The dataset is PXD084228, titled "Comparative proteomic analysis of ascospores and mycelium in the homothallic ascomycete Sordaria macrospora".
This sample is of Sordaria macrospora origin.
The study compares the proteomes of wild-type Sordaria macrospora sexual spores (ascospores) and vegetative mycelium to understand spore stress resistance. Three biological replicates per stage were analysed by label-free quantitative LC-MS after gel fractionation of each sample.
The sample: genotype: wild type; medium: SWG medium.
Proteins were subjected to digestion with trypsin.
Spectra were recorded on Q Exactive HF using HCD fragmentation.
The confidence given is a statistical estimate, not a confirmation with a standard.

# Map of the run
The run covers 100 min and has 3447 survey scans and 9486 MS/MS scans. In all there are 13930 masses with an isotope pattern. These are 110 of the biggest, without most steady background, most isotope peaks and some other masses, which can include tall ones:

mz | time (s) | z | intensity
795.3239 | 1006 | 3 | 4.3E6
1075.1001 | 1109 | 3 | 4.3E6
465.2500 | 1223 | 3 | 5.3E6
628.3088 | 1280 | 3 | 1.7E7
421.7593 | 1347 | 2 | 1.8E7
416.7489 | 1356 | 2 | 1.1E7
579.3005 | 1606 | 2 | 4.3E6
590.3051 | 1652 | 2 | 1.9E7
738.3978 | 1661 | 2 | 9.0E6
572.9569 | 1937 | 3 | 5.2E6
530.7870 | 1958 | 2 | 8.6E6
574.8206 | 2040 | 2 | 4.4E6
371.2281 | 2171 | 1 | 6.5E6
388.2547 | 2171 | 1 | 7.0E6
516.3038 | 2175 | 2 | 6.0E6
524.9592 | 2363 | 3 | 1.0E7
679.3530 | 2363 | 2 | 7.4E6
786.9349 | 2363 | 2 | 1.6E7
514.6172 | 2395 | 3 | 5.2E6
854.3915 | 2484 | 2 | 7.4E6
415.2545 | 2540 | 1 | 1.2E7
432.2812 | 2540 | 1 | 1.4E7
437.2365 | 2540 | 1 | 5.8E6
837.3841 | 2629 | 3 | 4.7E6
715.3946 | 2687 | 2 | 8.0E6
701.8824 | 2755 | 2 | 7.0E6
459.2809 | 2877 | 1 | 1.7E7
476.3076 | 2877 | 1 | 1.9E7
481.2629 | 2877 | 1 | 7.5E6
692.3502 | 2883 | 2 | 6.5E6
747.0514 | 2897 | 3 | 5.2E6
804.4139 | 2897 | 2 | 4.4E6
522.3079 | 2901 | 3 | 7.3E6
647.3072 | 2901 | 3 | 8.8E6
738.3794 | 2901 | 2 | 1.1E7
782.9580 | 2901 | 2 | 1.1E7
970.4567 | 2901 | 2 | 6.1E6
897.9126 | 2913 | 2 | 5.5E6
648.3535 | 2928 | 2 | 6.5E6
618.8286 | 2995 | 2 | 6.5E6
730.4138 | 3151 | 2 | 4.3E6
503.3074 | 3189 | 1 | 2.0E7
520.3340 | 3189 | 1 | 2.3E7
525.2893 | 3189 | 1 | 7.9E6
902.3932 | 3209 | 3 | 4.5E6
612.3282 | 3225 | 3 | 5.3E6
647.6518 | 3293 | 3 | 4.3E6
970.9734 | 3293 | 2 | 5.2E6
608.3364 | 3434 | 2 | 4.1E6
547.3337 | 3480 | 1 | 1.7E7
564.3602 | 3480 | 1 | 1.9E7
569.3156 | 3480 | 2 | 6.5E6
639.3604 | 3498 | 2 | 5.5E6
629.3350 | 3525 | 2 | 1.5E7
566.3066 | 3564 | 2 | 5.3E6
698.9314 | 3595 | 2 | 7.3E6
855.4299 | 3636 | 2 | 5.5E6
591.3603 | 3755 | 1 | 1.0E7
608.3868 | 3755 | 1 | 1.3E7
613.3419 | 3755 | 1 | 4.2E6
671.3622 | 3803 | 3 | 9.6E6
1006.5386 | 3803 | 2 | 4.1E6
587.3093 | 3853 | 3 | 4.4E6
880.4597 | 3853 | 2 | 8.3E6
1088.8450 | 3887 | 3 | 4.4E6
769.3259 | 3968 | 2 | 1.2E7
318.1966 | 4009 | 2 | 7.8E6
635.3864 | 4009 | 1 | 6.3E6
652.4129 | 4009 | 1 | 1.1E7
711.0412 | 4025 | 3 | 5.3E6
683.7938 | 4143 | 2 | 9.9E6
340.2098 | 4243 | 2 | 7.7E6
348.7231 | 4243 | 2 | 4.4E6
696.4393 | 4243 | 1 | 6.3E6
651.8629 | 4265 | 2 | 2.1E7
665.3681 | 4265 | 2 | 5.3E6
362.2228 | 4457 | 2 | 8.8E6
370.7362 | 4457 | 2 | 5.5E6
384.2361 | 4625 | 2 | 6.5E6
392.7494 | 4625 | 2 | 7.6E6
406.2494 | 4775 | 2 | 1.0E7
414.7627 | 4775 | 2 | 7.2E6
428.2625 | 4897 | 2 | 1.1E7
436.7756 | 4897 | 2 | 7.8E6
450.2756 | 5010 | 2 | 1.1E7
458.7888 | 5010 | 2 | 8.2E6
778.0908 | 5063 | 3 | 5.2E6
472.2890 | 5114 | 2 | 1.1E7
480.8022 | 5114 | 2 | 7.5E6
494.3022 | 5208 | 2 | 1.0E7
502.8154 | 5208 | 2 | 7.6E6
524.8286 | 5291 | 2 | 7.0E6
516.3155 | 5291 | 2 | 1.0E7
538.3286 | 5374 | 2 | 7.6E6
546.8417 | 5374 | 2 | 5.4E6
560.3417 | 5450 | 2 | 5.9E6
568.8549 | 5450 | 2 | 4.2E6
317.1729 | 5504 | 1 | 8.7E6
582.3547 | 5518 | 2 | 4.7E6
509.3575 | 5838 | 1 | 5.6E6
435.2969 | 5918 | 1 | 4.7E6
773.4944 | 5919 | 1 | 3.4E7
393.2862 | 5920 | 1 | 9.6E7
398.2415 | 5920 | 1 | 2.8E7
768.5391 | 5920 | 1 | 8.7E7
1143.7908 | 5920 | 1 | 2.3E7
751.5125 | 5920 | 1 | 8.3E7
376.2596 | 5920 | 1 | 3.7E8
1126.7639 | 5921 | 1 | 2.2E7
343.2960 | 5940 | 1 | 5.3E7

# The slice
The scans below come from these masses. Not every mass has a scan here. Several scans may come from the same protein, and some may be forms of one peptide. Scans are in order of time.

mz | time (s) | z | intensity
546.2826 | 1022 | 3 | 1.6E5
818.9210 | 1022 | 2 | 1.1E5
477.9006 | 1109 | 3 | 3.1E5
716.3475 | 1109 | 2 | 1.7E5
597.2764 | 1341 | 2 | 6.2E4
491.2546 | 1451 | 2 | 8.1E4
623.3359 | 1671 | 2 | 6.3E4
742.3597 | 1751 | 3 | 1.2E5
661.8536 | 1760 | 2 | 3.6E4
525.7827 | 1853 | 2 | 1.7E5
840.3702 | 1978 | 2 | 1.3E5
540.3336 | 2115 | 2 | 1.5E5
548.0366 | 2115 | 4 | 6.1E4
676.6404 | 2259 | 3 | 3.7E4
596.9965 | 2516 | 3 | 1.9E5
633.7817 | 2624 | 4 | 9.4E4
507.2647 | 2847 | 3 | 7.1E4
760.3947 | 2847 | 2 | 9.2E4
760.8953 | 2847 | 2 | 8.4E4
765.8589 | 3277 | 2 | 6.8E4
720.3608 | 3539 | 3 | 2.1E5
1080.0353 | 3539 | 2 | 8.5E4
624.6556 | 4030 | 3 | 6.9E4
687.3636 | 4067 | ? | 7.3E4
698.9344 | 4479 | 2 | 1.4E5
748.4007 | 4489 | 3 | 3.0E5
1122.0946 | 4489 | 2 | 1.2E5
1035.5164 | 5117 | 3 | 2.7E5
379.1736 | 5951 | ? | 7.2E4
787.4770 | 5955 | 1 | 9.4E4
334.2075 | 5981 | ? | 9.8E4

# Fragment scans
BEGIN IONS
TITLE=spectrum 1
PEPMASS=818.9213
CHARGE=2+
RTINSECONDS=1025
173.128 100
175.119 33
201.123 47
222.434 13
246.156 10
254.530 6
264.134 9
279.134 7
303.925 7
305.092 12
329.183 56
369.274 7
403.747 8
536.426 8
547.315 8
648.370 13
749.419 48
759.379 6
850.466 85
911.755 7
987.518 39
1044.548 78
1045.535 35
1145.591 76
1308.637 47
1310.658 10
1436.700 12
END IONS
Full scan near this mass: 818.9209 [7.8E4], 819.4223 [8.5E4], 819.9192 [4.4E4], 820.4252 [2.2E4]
What each peak is: 175.12 -> y1 +R, 246.16 -> y2 +A, 547.32 -> y5 +TTV, 648.37 -> y6 +T, 749.42 -> y7 +T, 850.47 -> y8 +T, 987.52 -> y9 +H, 1044.55 -> y10 +G, 1145.59 -> y11 +T, 1308.64 -> y12 +Y, 1436.70 -> y13 +Q, 201.12 -> b2 +SL, 329.18 -> b3 +Q, 173.13 -> a2
Putative peptide: SLQYTGHTTTTTVAR
Certainty: 99%
From: Anaphase-promoting complex subunit 4-like WD40 domain-containing protein (SMACR_06119, A0A8S8ZWC2)

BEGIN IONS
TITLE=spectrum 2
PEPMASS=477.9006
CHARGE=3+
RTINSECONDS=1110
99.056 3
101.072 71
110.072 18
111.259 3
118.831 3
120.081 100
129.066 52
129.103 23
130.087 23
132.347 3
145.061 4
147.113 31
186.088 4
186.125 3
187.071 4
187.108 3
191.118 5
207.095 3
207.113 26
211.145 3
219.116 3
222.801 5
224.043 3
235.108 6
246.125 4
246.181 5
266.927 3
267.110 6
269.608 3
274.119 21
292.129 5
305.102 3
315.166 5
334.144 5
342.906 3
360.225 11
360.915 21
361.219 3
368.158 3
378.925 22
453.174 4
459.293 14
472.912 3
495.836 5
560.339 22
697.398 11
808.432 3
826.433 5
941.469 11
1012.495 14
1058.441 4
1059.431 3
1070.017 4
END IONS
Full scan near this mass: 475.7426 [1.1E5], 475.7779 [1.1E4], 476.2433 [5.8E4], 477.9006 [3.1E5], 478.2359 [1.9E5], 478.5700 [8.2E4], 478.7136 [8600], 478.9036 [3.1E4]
What each peak is: 147.11 -> y1 +K, 246.18 -> y2 +V, 360.23 -> y3 +N, 459.29 -> y4 +V, 560.34 -> y5 +T, 697.40 -> y6 +H, 826.43 -> y7 +E, 941.47 -> y8 +D, 1012.50 -> y9 +A, 129.07 -> b2 +GA, 186.09 -> b3 +G, 129.10 -> y1-H2O, 130.09 -> y1-NH3, 808.43 -> y7-H2O, 101.07 -> a2, 145.06 -> int. GS, 187.07 -> int. AD, 207.11 -> int. SF-CO, 235.11 -> int. SF, 267.11 -> int. EH, 274.12 -> int. GSF-H2O, 292.13 -> int. GSF, 315.17 -> int. TVN, 368.16 -> int. EHT, 453.17 -> int. ADEH, 110.07 -> Imm-H, 120.08 -> Imm-F
Putative peptide: GAGSFADEHTVNVK
Certainty: 99%
From: Dihydrolipoyl dehydrogenase (SMACR_08297, A0A8S8ZJB7)

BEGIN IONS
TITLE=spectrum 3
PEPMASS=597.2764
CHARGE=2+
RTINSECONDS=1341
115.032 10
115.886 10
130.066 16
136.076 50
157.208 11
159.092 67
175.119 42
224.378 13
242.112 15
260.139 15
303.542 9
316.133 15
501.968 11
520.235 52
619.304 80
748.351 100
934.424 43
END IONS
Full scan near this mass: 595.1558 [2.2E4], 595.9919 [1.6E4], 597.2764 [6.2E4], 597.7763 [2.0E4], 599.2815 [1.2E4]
What each peak is: 175.12 -> y1 +R, 520.24 -> y4 +ETD, 619.30 -> y5 +V, 748.35 -> y6 +E, 934.42 -> y7 +W, 242.11 -> b3-H2O, 159.09 -> Imm-W
Putative peptide: ASTWEVETDR
Certainty: 99%
From: Anaphase-promoting complex subunit 4-like WD40 domain-containing protein (SMACR_06119, A0A8S8ZWC2)

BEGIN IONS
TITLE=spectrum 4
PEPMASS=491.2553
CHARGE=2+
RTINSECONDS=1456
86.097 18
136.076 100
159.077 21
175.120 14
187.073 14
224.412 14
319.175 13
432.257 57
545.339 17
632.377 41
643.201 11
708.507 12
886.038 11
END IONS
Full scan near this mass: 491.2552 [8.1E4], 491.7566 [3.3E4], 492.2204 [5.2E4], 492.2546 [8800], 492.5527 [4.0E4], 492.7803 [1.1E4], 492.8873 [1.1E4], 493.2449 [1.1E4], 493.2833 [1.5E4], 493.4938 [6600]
What each peak is: 175.12 -> y1 +R, 319.18 -> y3 +SG, 432.26 -> y4 +I, 545.34 -> y5 +I, 632.38 -> y6 +S, 187.07 -> b2 +GE, 159.08 -> a2, 86.10 -> Imm-L/I, 136.08 -> Imm-Y
Putative peptide: GEYSIISGR
Certainty: 99%
From: Anaphase-promoting complex subunit 4-like WD40 domain-containing protein (SMACR_06119, A0A8S8ZWC2)

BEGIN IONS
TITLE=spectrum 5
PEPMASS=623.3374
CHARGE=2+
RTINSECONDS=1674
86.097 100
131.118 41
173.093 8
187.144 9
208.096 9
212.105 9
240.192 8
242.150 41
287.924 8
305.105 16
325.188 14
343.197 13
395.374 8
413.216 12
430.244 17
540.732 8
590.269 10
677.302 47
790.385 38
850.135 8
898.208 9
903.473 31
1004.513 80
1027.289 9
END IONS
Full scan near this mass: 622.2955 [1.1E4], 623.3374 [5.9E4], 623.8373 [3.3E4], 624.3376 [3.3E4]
What each peak is: 430.24 -> y4, 590.27 -> y5 +C(cam), 677.30 -> y6 +S, 790.39 -> y7 +L, 903.47 -> y8 +I, 1004.51 -> y9 +T, 242.15 -> b2 +IQ, 343.20 -> b3 +T, 413.22 -> y4-NH3, 325.19 -> b3-H2O, 86.10 -> Imm-L/I
Putative peptide: IQTILSC(cam)PTGR
Certainty: 99%
From: 4'-phosphopantetheinyl transferase domain-containing protein (SMACR_00760, A0A8S8ZZY8)

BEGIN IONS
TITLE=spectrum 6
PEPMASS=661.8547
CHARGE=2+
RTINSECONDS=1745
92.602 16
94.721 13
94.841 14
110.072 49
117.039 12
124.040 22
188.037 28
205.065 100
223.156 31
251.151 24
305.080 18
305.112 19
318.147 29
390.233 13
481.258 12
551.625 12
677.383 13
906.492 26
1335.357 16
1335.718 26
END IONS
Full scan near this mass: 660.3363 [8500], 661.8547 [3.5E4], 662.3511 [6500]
What each peak is: 390.23 -> y4, 677.38 -> y7 +LSS, 906.49 -> y9 +QT, 205.07 -> b2 +GM(ox), 318.15 -> b3 +I
Putative peptide: GM(ox)IVQTLSSVGSK
Certainty: 90%
From: N-acetyltransferase domain-containing protein (SMACR_01258, A0A8S8ZUM6)

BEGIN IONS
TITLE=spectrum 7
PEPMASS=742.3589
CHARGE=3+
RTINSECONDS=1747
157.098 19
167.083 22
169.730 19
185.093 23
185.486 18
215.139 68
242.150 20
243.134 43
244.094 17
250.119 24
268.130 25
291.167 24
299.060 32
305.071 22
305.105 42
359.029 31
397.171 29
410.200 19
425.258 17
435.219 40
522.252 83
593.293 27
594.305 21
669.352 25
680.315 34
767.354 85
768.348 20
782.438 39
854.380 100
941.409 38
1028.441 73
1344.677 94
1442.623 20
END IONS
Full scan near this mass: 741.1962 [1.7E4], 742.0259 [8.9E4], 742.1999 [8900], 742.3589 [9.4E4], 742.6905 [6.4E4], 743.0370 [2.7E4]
What each peak is: 291.17 -> y3 +GSK, 435.22 -> y5 +GS, 522.25 -> y6 +S, 593.29 -> y7 +A, 680.32 -> y8 +S, 767.35 -> y9 +S, 854.38 -> y10 +S, 941.41 -> y11 +S, 1028.44 -> y12 +S, 1442.62 -> y16, 243.13 -> b2 +EL, 669.35 -> b6, 782.44 -> b7 +L, 215.14 -> a2, 157.10 -> int. PS-CO, 185.09 -> int. PS, 242.15 -> int. LQ
Putative peptide: ELLQQGLPSTESSSSSASGSGSK selected as M+1
Certainty: 98%
From: 4'-phosphopantetheinyl transferase domain-containing protein (SMACR_00760, A0A8S8ZZY8)

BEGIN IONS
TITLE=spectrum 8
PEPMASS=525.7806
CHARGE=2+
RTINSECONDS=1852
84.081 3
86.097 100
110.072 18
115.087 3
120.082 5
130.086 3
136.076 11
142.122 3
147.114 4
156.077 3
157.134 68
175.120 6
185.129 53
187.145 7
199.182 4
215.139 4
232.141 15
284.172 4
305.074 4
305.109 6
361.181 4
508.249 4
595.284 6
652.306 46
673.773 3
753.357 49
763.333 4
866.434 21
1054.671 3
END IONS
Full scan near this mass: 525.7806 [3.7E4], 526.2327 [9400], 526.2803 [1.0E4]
What each peak is: 175.12 -> y1 +R, 232.14 -> y2 +G, 361.18 -> y3 +E, 508.25 -> y4 +F, 595.28 -> y5 +S, 652.31 -> y6 +G, 753.36 -> y7 +T, 866.43 -> y8 +L, 185.13 -> b2 +AL, 157.13 -> a2, 187.15 -> int. LT-CO, 215.14 -> int. LT, 86.10 -> Imm-L/I, 120.08 -> Imm-F
Putative peptide: ALLTGSFEGR
Certainty: 90%
From: Anaphase-promoting complex subunit 4-like WD40 domain-containing protein (SMACR_06119, A0A8S8ZWC2)

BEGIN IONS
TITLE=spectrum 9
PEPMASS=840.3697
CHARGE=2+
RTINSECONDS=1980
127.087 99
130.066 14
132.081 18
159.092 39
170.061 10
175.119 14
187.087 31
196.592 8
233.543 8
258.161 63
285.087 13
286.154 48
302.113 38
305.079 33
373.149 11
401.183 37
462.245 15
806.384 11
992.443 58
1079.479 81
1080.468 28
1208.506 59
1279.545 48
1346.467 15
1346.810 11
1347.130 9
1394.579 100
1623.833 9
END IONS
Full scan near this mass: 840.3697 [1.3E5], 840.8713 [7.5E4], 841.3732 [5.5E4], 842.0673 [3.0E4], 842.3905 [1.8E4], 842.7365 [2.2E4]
What each peak is: 175.12 -> y1 +R, 462.25 -> y3 +TW, 806.38 -> y6 +NTE, 992.44 -> y8 +GE, 1079.48 -> y9 +S, 1208.51 -> y10 +E, 1279.55 -> y11 +A, 1394.58 -> y12 +D, 286.15 -> b2 +VW, 401.18 -> b3 +D, 258.16 -> a2, 302.11 -> int. WD, 373.15 -> int. WDA, 159.09 -> Imm-W
Putative peptide: VWDAESGENTETWR
Certainty: 99%
From: Anaphase-promoting complex subunit 4-like WD40 domain-containing protein (SMACR_06119, A0A8S8ZWC2)

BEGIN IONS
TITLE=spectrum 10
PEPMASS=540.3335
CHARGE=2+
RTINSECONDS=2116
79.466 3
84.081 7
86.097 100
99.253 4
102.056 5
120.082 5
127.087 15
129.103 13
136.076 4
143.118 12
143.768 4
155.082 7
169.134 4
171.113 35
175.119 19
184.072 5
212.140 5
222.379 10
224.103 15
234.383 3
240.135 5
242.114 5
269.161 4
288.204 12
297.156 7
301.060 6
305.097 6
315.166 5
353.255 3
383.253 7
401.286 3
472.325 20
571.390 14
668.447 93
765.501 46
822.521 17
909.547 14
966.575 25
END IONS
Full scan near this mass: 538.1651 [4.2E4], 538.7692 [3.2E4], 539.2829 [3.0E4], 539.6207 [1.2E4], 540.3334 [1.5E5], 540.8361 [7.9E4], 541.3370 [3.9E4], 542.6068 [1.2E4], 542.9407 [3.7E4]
What each peak is: 175.12 -> y1 +R, 288.20 -> y2 +I, 401.29 -> y3 +I, 472.33 -> y4 +A, 571.39 -> y5 +V, 668.45 -> y6 +P, 765.50 -> y7 +P, 383.25 -> y7++, 822.52 -> y8 +G, 909.55 -> y9 +S, 966.58 -> y10 +G, 171.11 -> b2 +LG, 315.17 -> b4 +SG, 240.14 -> b3-H2O, 297.16 -> b4-H2O, 143.12 -> a2, 127.09 -> int. GP-CO, 155.08 -> int. GP, 224.10 -> int. SGP-H2O, 242.11 -> int. SGP, 86.10 -> Imm-L/I
Putative peptide: LGSGPPVAIIR
Certainty: 99%
From: 4'-phosphopantetheinyl transferase domain-containing protein (SMACR_00760, A0A8S8ZZY8)

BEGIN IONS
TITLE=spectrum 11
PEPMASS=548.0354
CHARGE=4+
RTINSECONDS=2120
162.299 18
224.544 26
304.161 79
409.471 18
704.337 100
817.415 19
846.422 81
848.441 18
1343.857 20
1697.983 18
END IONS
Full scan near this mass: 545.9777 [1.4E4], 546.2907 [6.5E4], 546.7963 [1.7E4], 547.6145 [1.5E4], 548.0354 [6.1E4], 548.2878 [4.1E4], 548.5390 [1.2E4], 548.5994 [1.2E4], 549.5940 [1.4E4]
What each peak is: 304.16 -> y2 +ER, 846.42 -> y7, 704.34 -> b6, 817.42 -> b7 +L
Putative peptide: RPYTEGLGLENIGLEKDER
Certainty: 60%
Alternative assignments: something else [40%]
From: Dihydrolipoyl dehydrogenase (SMACR_08297, A0A8S8ZJB7), if the peptide is right

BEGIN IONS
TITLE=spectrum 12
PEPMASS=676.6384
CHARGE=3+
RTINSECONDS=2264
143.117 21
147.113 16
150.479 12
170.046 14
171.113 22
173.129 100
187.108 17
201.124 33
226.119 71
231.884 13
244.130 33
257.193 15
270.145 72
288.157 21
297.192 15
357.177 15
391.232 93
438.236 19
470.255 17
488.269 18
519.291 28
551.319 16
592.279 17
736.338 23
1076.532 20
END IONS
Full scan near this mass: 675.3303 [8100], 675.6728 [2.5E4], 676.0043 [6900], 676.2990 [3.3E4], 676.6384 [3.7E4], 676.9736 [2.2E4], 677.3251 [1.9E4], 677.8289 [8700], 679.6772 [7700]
What each peak is: 147.11 -> y1 +K, 391.23 -> y3 +PF, 519.29 -> y5 +GA, 1076.53 -> y9, 244.13 -> b3 +AAT, 226.12 -> b3-H2O, 270.15 -> int. TVS-H2O, 288.16 -> int. TVS
Putative peptide: AATVSDDGSM(ox)C(cam)FLHGAPFK selected as M+1
Certainty: 90%
From: Anaphase-promoting complex subunit 4-like WD40 domain-containing protein (SMACR_06119, A0A8S8ZWC2)

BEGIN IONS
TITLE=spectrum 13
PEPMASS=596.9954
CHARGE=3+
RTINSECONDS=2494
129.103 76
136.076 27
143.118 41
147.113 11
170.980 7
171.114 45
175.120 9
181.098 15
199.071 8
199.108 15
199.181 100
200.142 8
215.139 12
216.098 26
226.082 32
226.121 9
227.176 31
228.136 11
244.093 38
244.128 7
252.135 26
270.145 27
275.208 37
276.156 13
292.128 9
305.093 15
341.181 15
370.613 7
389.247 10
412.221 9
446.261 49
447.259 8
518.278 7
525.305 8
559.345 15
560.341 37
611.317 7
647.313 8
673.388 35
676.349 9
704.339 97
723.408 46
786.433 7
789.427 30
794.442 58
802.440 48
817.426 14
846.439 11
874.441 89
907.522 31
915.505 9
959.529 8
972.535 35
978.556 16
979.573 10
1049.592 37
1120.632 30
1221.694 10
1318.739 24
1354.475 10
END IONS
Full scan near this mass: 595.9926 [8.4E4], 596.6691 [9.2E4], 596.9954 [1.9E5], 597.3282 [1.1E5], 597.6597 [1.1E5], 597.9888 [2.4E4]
What each peak is: 147.11 -> y1 +K, 276.16 -> y2 +E, 389.25 -> y3 +L, 446.26 -> y4 +G, 559.35 -> y5 +I, 673.39 -> y6 +N, 802.44 -> y7 +E, 915.51 -> y8 +L, 972.54 -> y9 +G, 518.28 -> b4, 647.31 -> b5 +E, 704.34 -> b6 +G, 817.43 -> b7 +L, 874.44 -> b8 +G, 129.10 -> y1-H2O, 789.43 -> a7, 228.14 -> int. GLG, 136.08 -> Imm-Y
Putative peptide: RPYTEGLGLENIGLEK
Certainty: 90%
From: Dihydrolipoyl dehydrogenase (SMACR_08297, A0A8S8ZJB7)

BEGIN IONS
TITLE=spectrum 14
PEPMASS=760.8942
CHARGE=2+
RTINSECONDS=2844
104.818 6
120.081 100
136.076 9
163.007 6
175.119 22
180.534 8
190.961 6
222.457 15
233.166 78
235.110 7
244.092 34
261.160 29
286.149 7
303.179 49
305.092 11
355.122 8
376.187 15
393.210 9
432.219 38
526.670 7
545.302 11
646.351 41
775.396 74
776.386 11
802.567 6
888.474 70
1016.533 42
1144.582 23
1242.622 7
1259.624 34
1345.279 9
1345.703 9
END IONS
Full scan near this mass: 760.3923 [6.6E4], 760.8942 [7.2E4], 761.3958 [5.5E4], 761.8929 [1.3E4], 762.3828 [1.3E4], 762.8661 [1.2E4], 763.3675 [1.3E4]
What each peak is: 175.12 -> y1 +R, 303.18 -> y2 +Q, 432.22 -> y3 +E, 545.30 -> y4 +I, 646.35 -> y5 +T, 775.40 -> y6 +E, 888.47 -> y7 +L, 1016.53 -> y8 +Q, 1144.58 -> y9 +Q, 1259.62 -> y10 +D, 261.16 -> b2 +LF, 376.19 -> b3 +D, 286.15 -> y2-NH3, 233.17 -> a2, 244.09 -> int. DQ, 120.08 -> Imm-F
Putative peptide: LFDQQLETIEQR selected as M+1
Certainty: 99%
From: 4'-phosphopantetheinyl transferase domain-containing protein (SMACR_00760, A0A8S8ZZY8)

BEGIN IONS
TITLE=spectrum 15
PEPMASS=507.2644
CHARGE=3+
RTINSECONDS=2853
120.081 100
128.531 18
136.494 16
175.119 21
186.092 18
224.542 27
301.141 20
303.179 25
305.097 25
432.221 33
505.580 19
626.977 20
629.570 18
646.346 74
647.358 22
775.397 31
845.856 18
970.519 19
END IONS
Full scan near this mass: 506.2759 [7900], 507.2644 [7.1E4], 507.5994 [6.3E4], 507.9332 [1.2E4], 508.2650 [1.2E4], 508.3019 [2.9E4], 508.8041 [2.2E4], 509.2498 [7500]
What each peak is: 175.12 -> y1 +R, 303.18 -> y2 +Q, 432.22 -> y3 +E, 646.35 -> y5 +TI, 775.40 -> y6 +E, 120.08 -> Imm-F
Putative peptide: LFDQQLETIEQR
Certainty: 90%
From: 4'-phosphopantetheinyl transferase domain-containing protein (SMACR_00760, A0A8S8ZZY8)

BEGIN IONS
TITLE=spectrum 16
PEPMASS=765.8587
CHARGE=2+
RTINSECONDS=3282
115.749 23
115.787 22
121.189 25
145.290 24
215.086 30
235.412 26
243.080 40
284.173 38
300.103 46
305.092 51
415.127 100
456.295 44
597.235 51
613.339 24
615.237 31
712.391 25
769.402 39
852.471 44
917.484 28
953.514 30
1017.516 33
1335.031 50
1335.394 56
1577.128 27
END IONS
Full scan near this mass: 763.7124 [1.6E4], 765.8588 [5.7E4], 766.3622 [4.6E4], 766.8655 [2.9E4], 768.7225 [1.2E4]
What each peak is: 284.17 -> y2 +HK, 712.39 -> y6, 769.40 -> y7 +G, 1017.52 -> y9 +TF, 243.08 -> b2 +C(pyrocam)V, 300.10 -> b3 +G, 415.13 -> b4 +D, 615.24 -> b6 +VT, 852.47 -> y8-CH4SO, 597.24 -> b6-H2O, 215.09 -> a2
Putative peptide: C(pyrocam)VGDVTFGPM(ox)LAHK
Certainty: 75%
Alternative assignments: something else [25%]
From: Dihydrolipoyl dehydrogenase (SMACR_08297, A0A8S8ZJB7), if the peptide is right

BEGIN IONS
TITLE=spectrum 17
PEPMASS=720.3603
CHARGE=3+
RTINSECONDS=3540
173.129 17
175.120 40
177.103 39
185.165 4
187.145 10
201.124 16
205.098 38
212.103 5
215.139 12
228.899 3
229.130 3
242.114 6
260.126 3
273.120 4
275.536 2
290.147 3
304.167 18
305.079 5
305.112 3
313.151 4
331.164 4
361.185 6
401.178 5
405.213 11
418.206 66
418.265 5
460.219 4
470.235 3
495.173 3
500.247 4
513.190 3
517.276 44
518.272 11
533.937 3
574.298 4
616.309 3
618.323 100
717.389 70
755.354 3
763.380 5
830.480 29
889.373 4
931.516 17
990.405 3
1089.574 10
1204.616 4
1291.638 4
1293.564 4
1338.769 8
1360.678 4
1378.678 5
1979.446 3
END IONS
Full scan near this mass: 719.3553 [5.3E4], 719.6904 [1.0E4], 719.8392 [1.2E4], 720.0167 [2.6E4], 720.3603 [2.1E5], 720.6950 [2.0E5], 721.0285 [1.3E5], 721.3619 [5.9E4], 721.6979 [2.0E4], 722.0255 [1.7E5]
What each peak is: 175.12 -> y1 +R, 290.15 -> y2 +D, 361.19 -> y3 +A, 418.21 -> y4 +G, 517.28 -> y5 +V, 618.32 -> y6 +T, 717.39 -> y7 +V, 830.48 -> y8 +L, 931.52 -> y9 +T, 1089.57 -> y11 +GT, 1204.62 -> y12 +D, 1291.64 -> y13 +S, 1378.68 -> y14 +S, 763.38 -> y15++ +F, 205.10 -> b2 +GF, 304.17 -> b3 +V, 405.21 -> b4 +T, 273.12 -> y2-NH3, 401.18 -> y4-NH3, 500.25 -> y5-NH3, 1360.68 -> y14-H2O, 616.31 -> b7-H2O, 177.10 -> a2, 173.13 -> int. VT-CO, 187.15 -> int. TL-CO, 201.12 -> int. VT, 215.14 -> int. TL, 242.11 -> int. TGT-H2O, 260.13 -> int. TGT, 331.16 -> int. TGTA
Putative peptide: GFVTGTAFSSDGTTLVTVGADR
Certainty: 99%
From: Anaphase-promoting complex subunit 4-like WD40 domain-containing protein (SMACR_06119, A0A8S8ZWC2)

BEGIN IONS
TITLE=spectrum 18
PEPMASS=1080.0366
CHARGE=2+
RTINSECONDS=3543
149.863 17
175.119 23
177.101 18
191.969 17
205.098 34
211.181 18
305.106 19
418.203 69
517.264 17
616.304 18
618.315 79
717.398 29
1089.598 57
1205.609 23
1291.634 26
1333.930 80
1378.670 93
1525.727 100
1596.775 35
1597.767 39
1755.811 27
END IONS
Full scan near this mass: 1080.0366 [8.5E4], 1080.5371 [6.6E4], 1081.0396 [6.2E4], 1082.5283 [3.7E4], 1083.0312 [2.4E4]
The same neutral mass as scan 17, in a different charge state and at about the same time. Recurring here: scan 17's y1, y4, y5, y6, y7, y11, y13 and y14.
What each peak is: 175.12 -> y1 +R, 418.20 -> y4 +GAD, 517.26 -> y5 +V, 618.32 -> y6 +T, 717.40 -> y7 +V, 1089.60 -> y11, 1291.63 -> y13 +SD, 1378.67 -> y14 +S, 1525.73 -> y15 +F, 1596.78 -> y16 +A, 205.10 -> b2 +GF, 616.30 -> b7-H2O, 177.10 -> a2, 1597.77 -> y16 13C
Putative peptide: GFVTGTAFSSDGTTLVTVGADR
Certainty: 99%
From: Anaphase-promoting complex subunit 4-like WD40 domain-containing protein (SMACR_06119, A0A8S8ZWC2)

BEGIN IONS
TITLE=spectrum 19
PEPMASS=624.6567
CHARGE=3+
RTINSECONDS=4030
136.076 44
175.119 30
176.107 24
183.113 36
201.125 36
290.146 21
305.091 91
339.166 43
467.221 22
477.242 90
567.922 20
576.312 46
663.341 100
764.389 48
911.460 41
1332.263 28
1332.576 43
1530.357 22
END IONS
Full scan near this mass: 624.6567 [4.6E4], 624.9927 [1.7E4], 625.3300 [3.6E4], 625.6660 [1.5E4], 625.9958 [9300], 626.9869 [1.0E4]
What each peak is: 175.12 -> y1 +R, 477.24 -> y4 +SSQ, 576.31 -> y5 +V, 663.34 -> y6 +S, 764.39 -> y7 +T, 911.46 -> y8 +F, 339.17 -> b3-H2O, 467.22 -> b4-H2O, 201.13 -> a2, 136.08 -> Imm-Y
Putative peptide: EVQQYLSLFTSVSSQR
Certainty: 90%
From: N-acetyltransferase domain-containing protein (SMACR_01258, A0A8S8ZUM6)

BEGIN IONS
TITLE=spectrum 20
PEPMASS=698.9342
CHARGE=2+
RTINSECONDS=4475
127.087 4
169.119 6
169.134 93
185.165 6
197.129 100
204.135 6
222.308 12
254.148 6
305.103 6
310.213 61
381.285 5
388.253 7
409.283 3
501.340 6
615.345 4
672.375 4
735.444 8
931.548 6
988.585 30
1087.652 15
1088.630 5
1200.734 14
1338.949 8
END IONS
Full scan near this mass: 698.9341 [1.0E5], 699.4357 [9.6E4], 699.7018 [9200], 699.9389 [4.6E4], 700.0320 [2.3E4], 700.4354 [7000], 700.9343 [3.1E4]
What each peak is: none
Putative peptide: unassigned

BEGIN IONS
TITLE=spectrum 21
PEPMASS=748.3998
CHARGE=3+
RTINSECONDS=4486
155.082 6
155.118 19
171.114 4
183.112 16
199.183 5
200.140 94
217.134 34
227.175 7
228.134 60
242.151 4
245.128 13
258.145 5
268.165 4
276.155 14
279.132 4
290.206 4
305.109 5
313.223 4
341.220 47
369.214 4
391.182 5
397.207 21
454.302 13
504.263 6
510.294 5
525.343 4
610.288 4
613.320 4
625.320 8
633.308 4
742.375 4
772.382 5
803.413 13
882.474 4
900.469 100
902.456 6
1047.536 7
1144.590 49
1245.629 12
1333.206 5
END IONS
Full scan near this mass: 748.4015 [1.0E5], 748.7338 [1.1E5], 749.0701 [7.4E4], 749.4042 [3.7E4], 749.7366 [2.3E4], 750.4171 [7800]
What each peak is: 276.16 -> y2 +EK, 391.18 -> y3 +D, 504.26 -> y4 +I, 633.31 -> y5 +E, 803.41 -> y7 +GL, 900.47 -> y8 +P, 1047.54 -> y9 +F, 1144.59 -> y10 +P, 1245.63 -> y11 +T, 228.13 -> b2 +NI, 341.22 -> b3 +L, 454.30 -> b4 +I, 525.34 -> b5 +A, 258.15 -> y2-H2O, 772.38 -> y14-NH3++, 200.14 -> a2, 313.22 -> a3, 155.08 -> int. PG, 171.11 -> int. GL, 199.18 -> int. IL-CO, 217.13 -> int. PF-CO, 227.18 -> int. IL, 245.13 -> int. PF, 268.17 -> int. PGL, 397.21 -> int. PGLE, 510.29 -> int. PGLEI, 625.32 -> int. PGLEID
Putative peptide: NILIATGSEVTPFPGLEIDEK
Certainty: 99%
From: Dihydrolipoyl dehydrogenase (SMACR_08297, A0A8S8ZJB7)

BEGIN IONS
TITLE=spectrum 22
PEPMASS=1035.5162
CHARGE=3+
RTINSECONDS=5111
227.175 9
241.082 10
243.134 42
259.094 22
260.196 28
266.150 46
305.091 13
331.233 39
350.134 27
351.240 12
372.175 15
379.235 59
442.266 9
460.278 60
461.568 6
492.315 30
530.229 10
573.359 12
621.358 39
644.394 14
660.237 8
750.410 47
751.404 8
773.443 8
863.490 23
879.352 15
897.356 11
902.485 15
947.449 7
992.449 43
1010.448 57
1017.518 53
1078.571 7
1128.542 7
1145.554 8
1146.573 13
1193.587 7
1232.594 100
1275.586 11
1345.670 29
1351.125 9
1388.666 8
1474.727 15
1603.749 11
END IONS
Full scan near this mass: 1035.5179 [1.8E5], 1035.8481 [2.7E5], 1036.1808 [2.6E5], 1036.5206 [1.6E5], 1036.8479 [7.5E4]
What each peak is: 260.20 -> y2 +LK, 331.23 -> y3 +A, 460.28 -> y4 +E, 573.36 -> y5 +I, 644.39 -> y6 +A, 773.44 -> y7 +E, 902.49 -> y8 +E, 1017.52 -> y9 +D, 1145.55 -> y10 +Q, 1232.59 -> y11 +S, 1345.67 -> y12 +L, 1474.73 -> y13 +E, 1603.75 -> y14 +E, 350.13 -> b3 +YAD, 897.36 -> b8, 1010.45 -> b9 +L, 1275.59 -> b12 +PPA, 1388.67 -> b13 +I, 442.27 -> y4-H2O, 1128.54 -> y10-NH3, 879.35 -> b8-H2O, 992.45 -> b9-H2O, 227.18 -> int. IL, 241.08 -> int. EE-H2O, 243.13 -> int. IE, 259.09 -> int. EE, 266.15 -> int. PPA, 372.18 -> int. LEE, 379.24 -> int. LPPA, 492.32 -> int. PPAIL, 621.36 -> int. PPAILE
Putative peptide: YADIEGM(ox)TLPPAILEELSQDEEAIEALK
Certainty: 99%
From: Carrier domain-containing protein (SMACR_07671, A0A8S9A141)

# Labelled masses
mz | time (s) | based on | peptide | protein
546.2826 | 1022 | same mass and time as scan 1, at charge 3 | SLQYTGHTTTTTVAR | Anaphase-promoting complex subunit 4-like WD40 domain-containing protein (A0A8S8ZWC2)
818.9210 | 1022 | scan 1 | SLQYTGHTTTTTVAR | Anaphase-promoting complex subunit 4-like WD40 domain-containing protein (A0A8S8ZWC2)
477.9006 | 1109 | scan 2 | GAGSFADEHTVNVK | Dihydrolipoyl dehydrogenase (A0A8S8ZJB7)
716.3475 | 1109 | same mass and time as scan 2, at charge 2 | GAGSFADEHTVNVK | Dihydrolipoyl dehydrogenase (A0A8S8ZJB7)
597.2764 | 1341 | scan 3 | ASTWEVETDR | Anaphase-promoting complex subunit 4-like WD40 domain-containing protein (A0A8S8ZWC2)
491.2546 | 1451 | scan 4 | GEYSIISGR | Anaphase-promoting complex subunit 4-like WD40 domain-containing protein (A0A8S8ZWC2)
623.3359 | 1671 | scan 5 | IQTILSC(cam)PTGR | 4'-phosphopantetheinyl transferase domain-containing protein (A0A8S8ZZY8)
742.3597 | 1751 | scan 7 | ELLQQGLPSTESSSSSASGSGSK selected as M+1 | 4'-phosphopantetheinyl transferase domain-containing protein (A0A8S8ZZY8)
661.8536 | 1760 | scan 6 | GM(ox)IVQTLSSVGSK | N-acetyltransferase domain-containing protein (A0A8S8ZUM6)
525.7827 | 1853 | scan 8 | ALLTGSFEGR | Anaphase-promoting complex subunit 4-like WD40 domain-containing protein (A0A8S8ZWC2)
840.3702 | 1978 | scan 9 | VWDAESGENTETWR | Anaphase-promoting complex subunit 4-like WD40 domain-containing protein (A0A8S8ZWC2)
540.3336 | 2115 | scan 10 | LGSGPPVAIIR | 4'-phosphopantetheinyl transferase domain-containing protein (A0A8S8ZZY8)
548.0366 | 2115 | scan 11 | RPYTEGLGLENIGLEKDER (uncertain) | Dihydrolipoyl dehydrogenase (A0A8S8ZJB7), if the peptide is right
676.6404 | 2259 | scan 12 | AATVSDDGSM(ox)C(cam)FLHGAPFK selected as M+1 | Anaphase-promoting complex subunit 4-like WD40 domain-containing protein (A0A8S8ZWC2)
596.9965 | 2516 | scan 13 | RPYTEGLGLENIGLEK | Dihydrolipoyl dehydrogenase (A0A8S8ZJB7)
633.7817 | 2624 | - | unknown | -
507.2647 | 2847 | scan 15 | LFDQQLETIEQR | 4'-phosphopantetheinyl transferase domain-containing protein (A0A8S8ZZY8)
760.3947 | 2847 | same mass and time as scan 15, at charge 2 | LFDQQLETIEQR | 4'-phosphopantetheinyl transferase domain-containing protein (A0A8S8ZZY8)
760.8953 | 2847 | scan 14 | LFDQQLETIEQR selected as M+1 | 4'-phosphopantetheinyl transferase domain-containing protein (A0A8S8ZZY8)
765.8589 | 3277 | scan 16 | C(pyrocam)VGDVTFGPM(ox)LAHK (uncertain) | Dihydrolipoyl dehydrogenase (A0A8S8ZJB7), if the peptide is right
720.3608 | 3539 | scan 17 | GFVTGTAFSSDGTTLVTVGADR | Anaphase-promoting complex subunit 4-like WD40 domain-containing protein (A0A8S8ZWC2)
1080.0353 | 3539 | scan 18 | GFVTGTAFSSDGTTLVTVGADR | Anaphase-promoting complex subunit 4-like WD40 domain-containing protein (A0A8S8ZWC2)
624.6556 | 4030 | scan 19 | EVQQYLSLFTSVSSQR | N-acetyltransferase domain-containing protein (A0A8S8ZUM6)
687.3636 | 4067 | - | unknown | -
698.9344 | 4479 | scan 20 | unknown | -
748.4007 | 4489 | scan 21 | NILIATGSEVTPFPGLEIDEK | Dihydrolipoyl dehydrogenase (A0A8S8ZJB7)
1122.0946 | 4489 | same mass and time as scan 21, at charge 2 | NILIATGSEVTPFPGLEIDEK | Dihydrolipoyl dehydrogenase (A0A8S8ZJB7)
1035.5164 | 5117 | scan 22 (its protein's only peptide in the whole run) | YADIEGM(ox)TLPPAILEELSQDEEAIEALK | Carrier domain-containing protein (A0A8S9A141) (rests on one peptide)
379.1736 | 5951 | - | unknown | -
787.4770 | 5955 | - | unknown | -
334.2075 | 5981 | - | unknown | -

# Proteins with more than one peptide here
- Scans 1, 3, 4, 8, 9, 12, 17 and 18: 7 peptides of Anaphase-promoting complex subunit 4-like WD40 domain-containing protein (SMACR_06119, A0A8S8ZWC2). These scans cover residues 51-65, 95-103, 161-179, 189-210, 258-271, 339-348 and 526-535 of its 615 residues.
- Scans 2, 13 and 21: 3 peptides of Dihydrolipoyl dehydrogenase (SMACR_08297, A0A8S8ZJB7). These scans cover residues 149-162, 175-195 and 312-327 of its 504 residues. Scans 11 and 16 may belong here too.
- Scans 5, 7, 10, 14 and 15: 4 peptides of 4'-phosphopantetheinyl transferase domain-containing protein (SMACR_00760, A0A8S8ZZY8). These scans cover residues 24-34, 146-168, 192-203 and 399-409 of its 458 residues.
- Scans 6 and 19: 2 peptides of N-acetyltransferase domain-containing protein (SMACR_01258, A0A8S8ZUM6). These scans cover residues 51-63 and 65-80 of its 871 residues.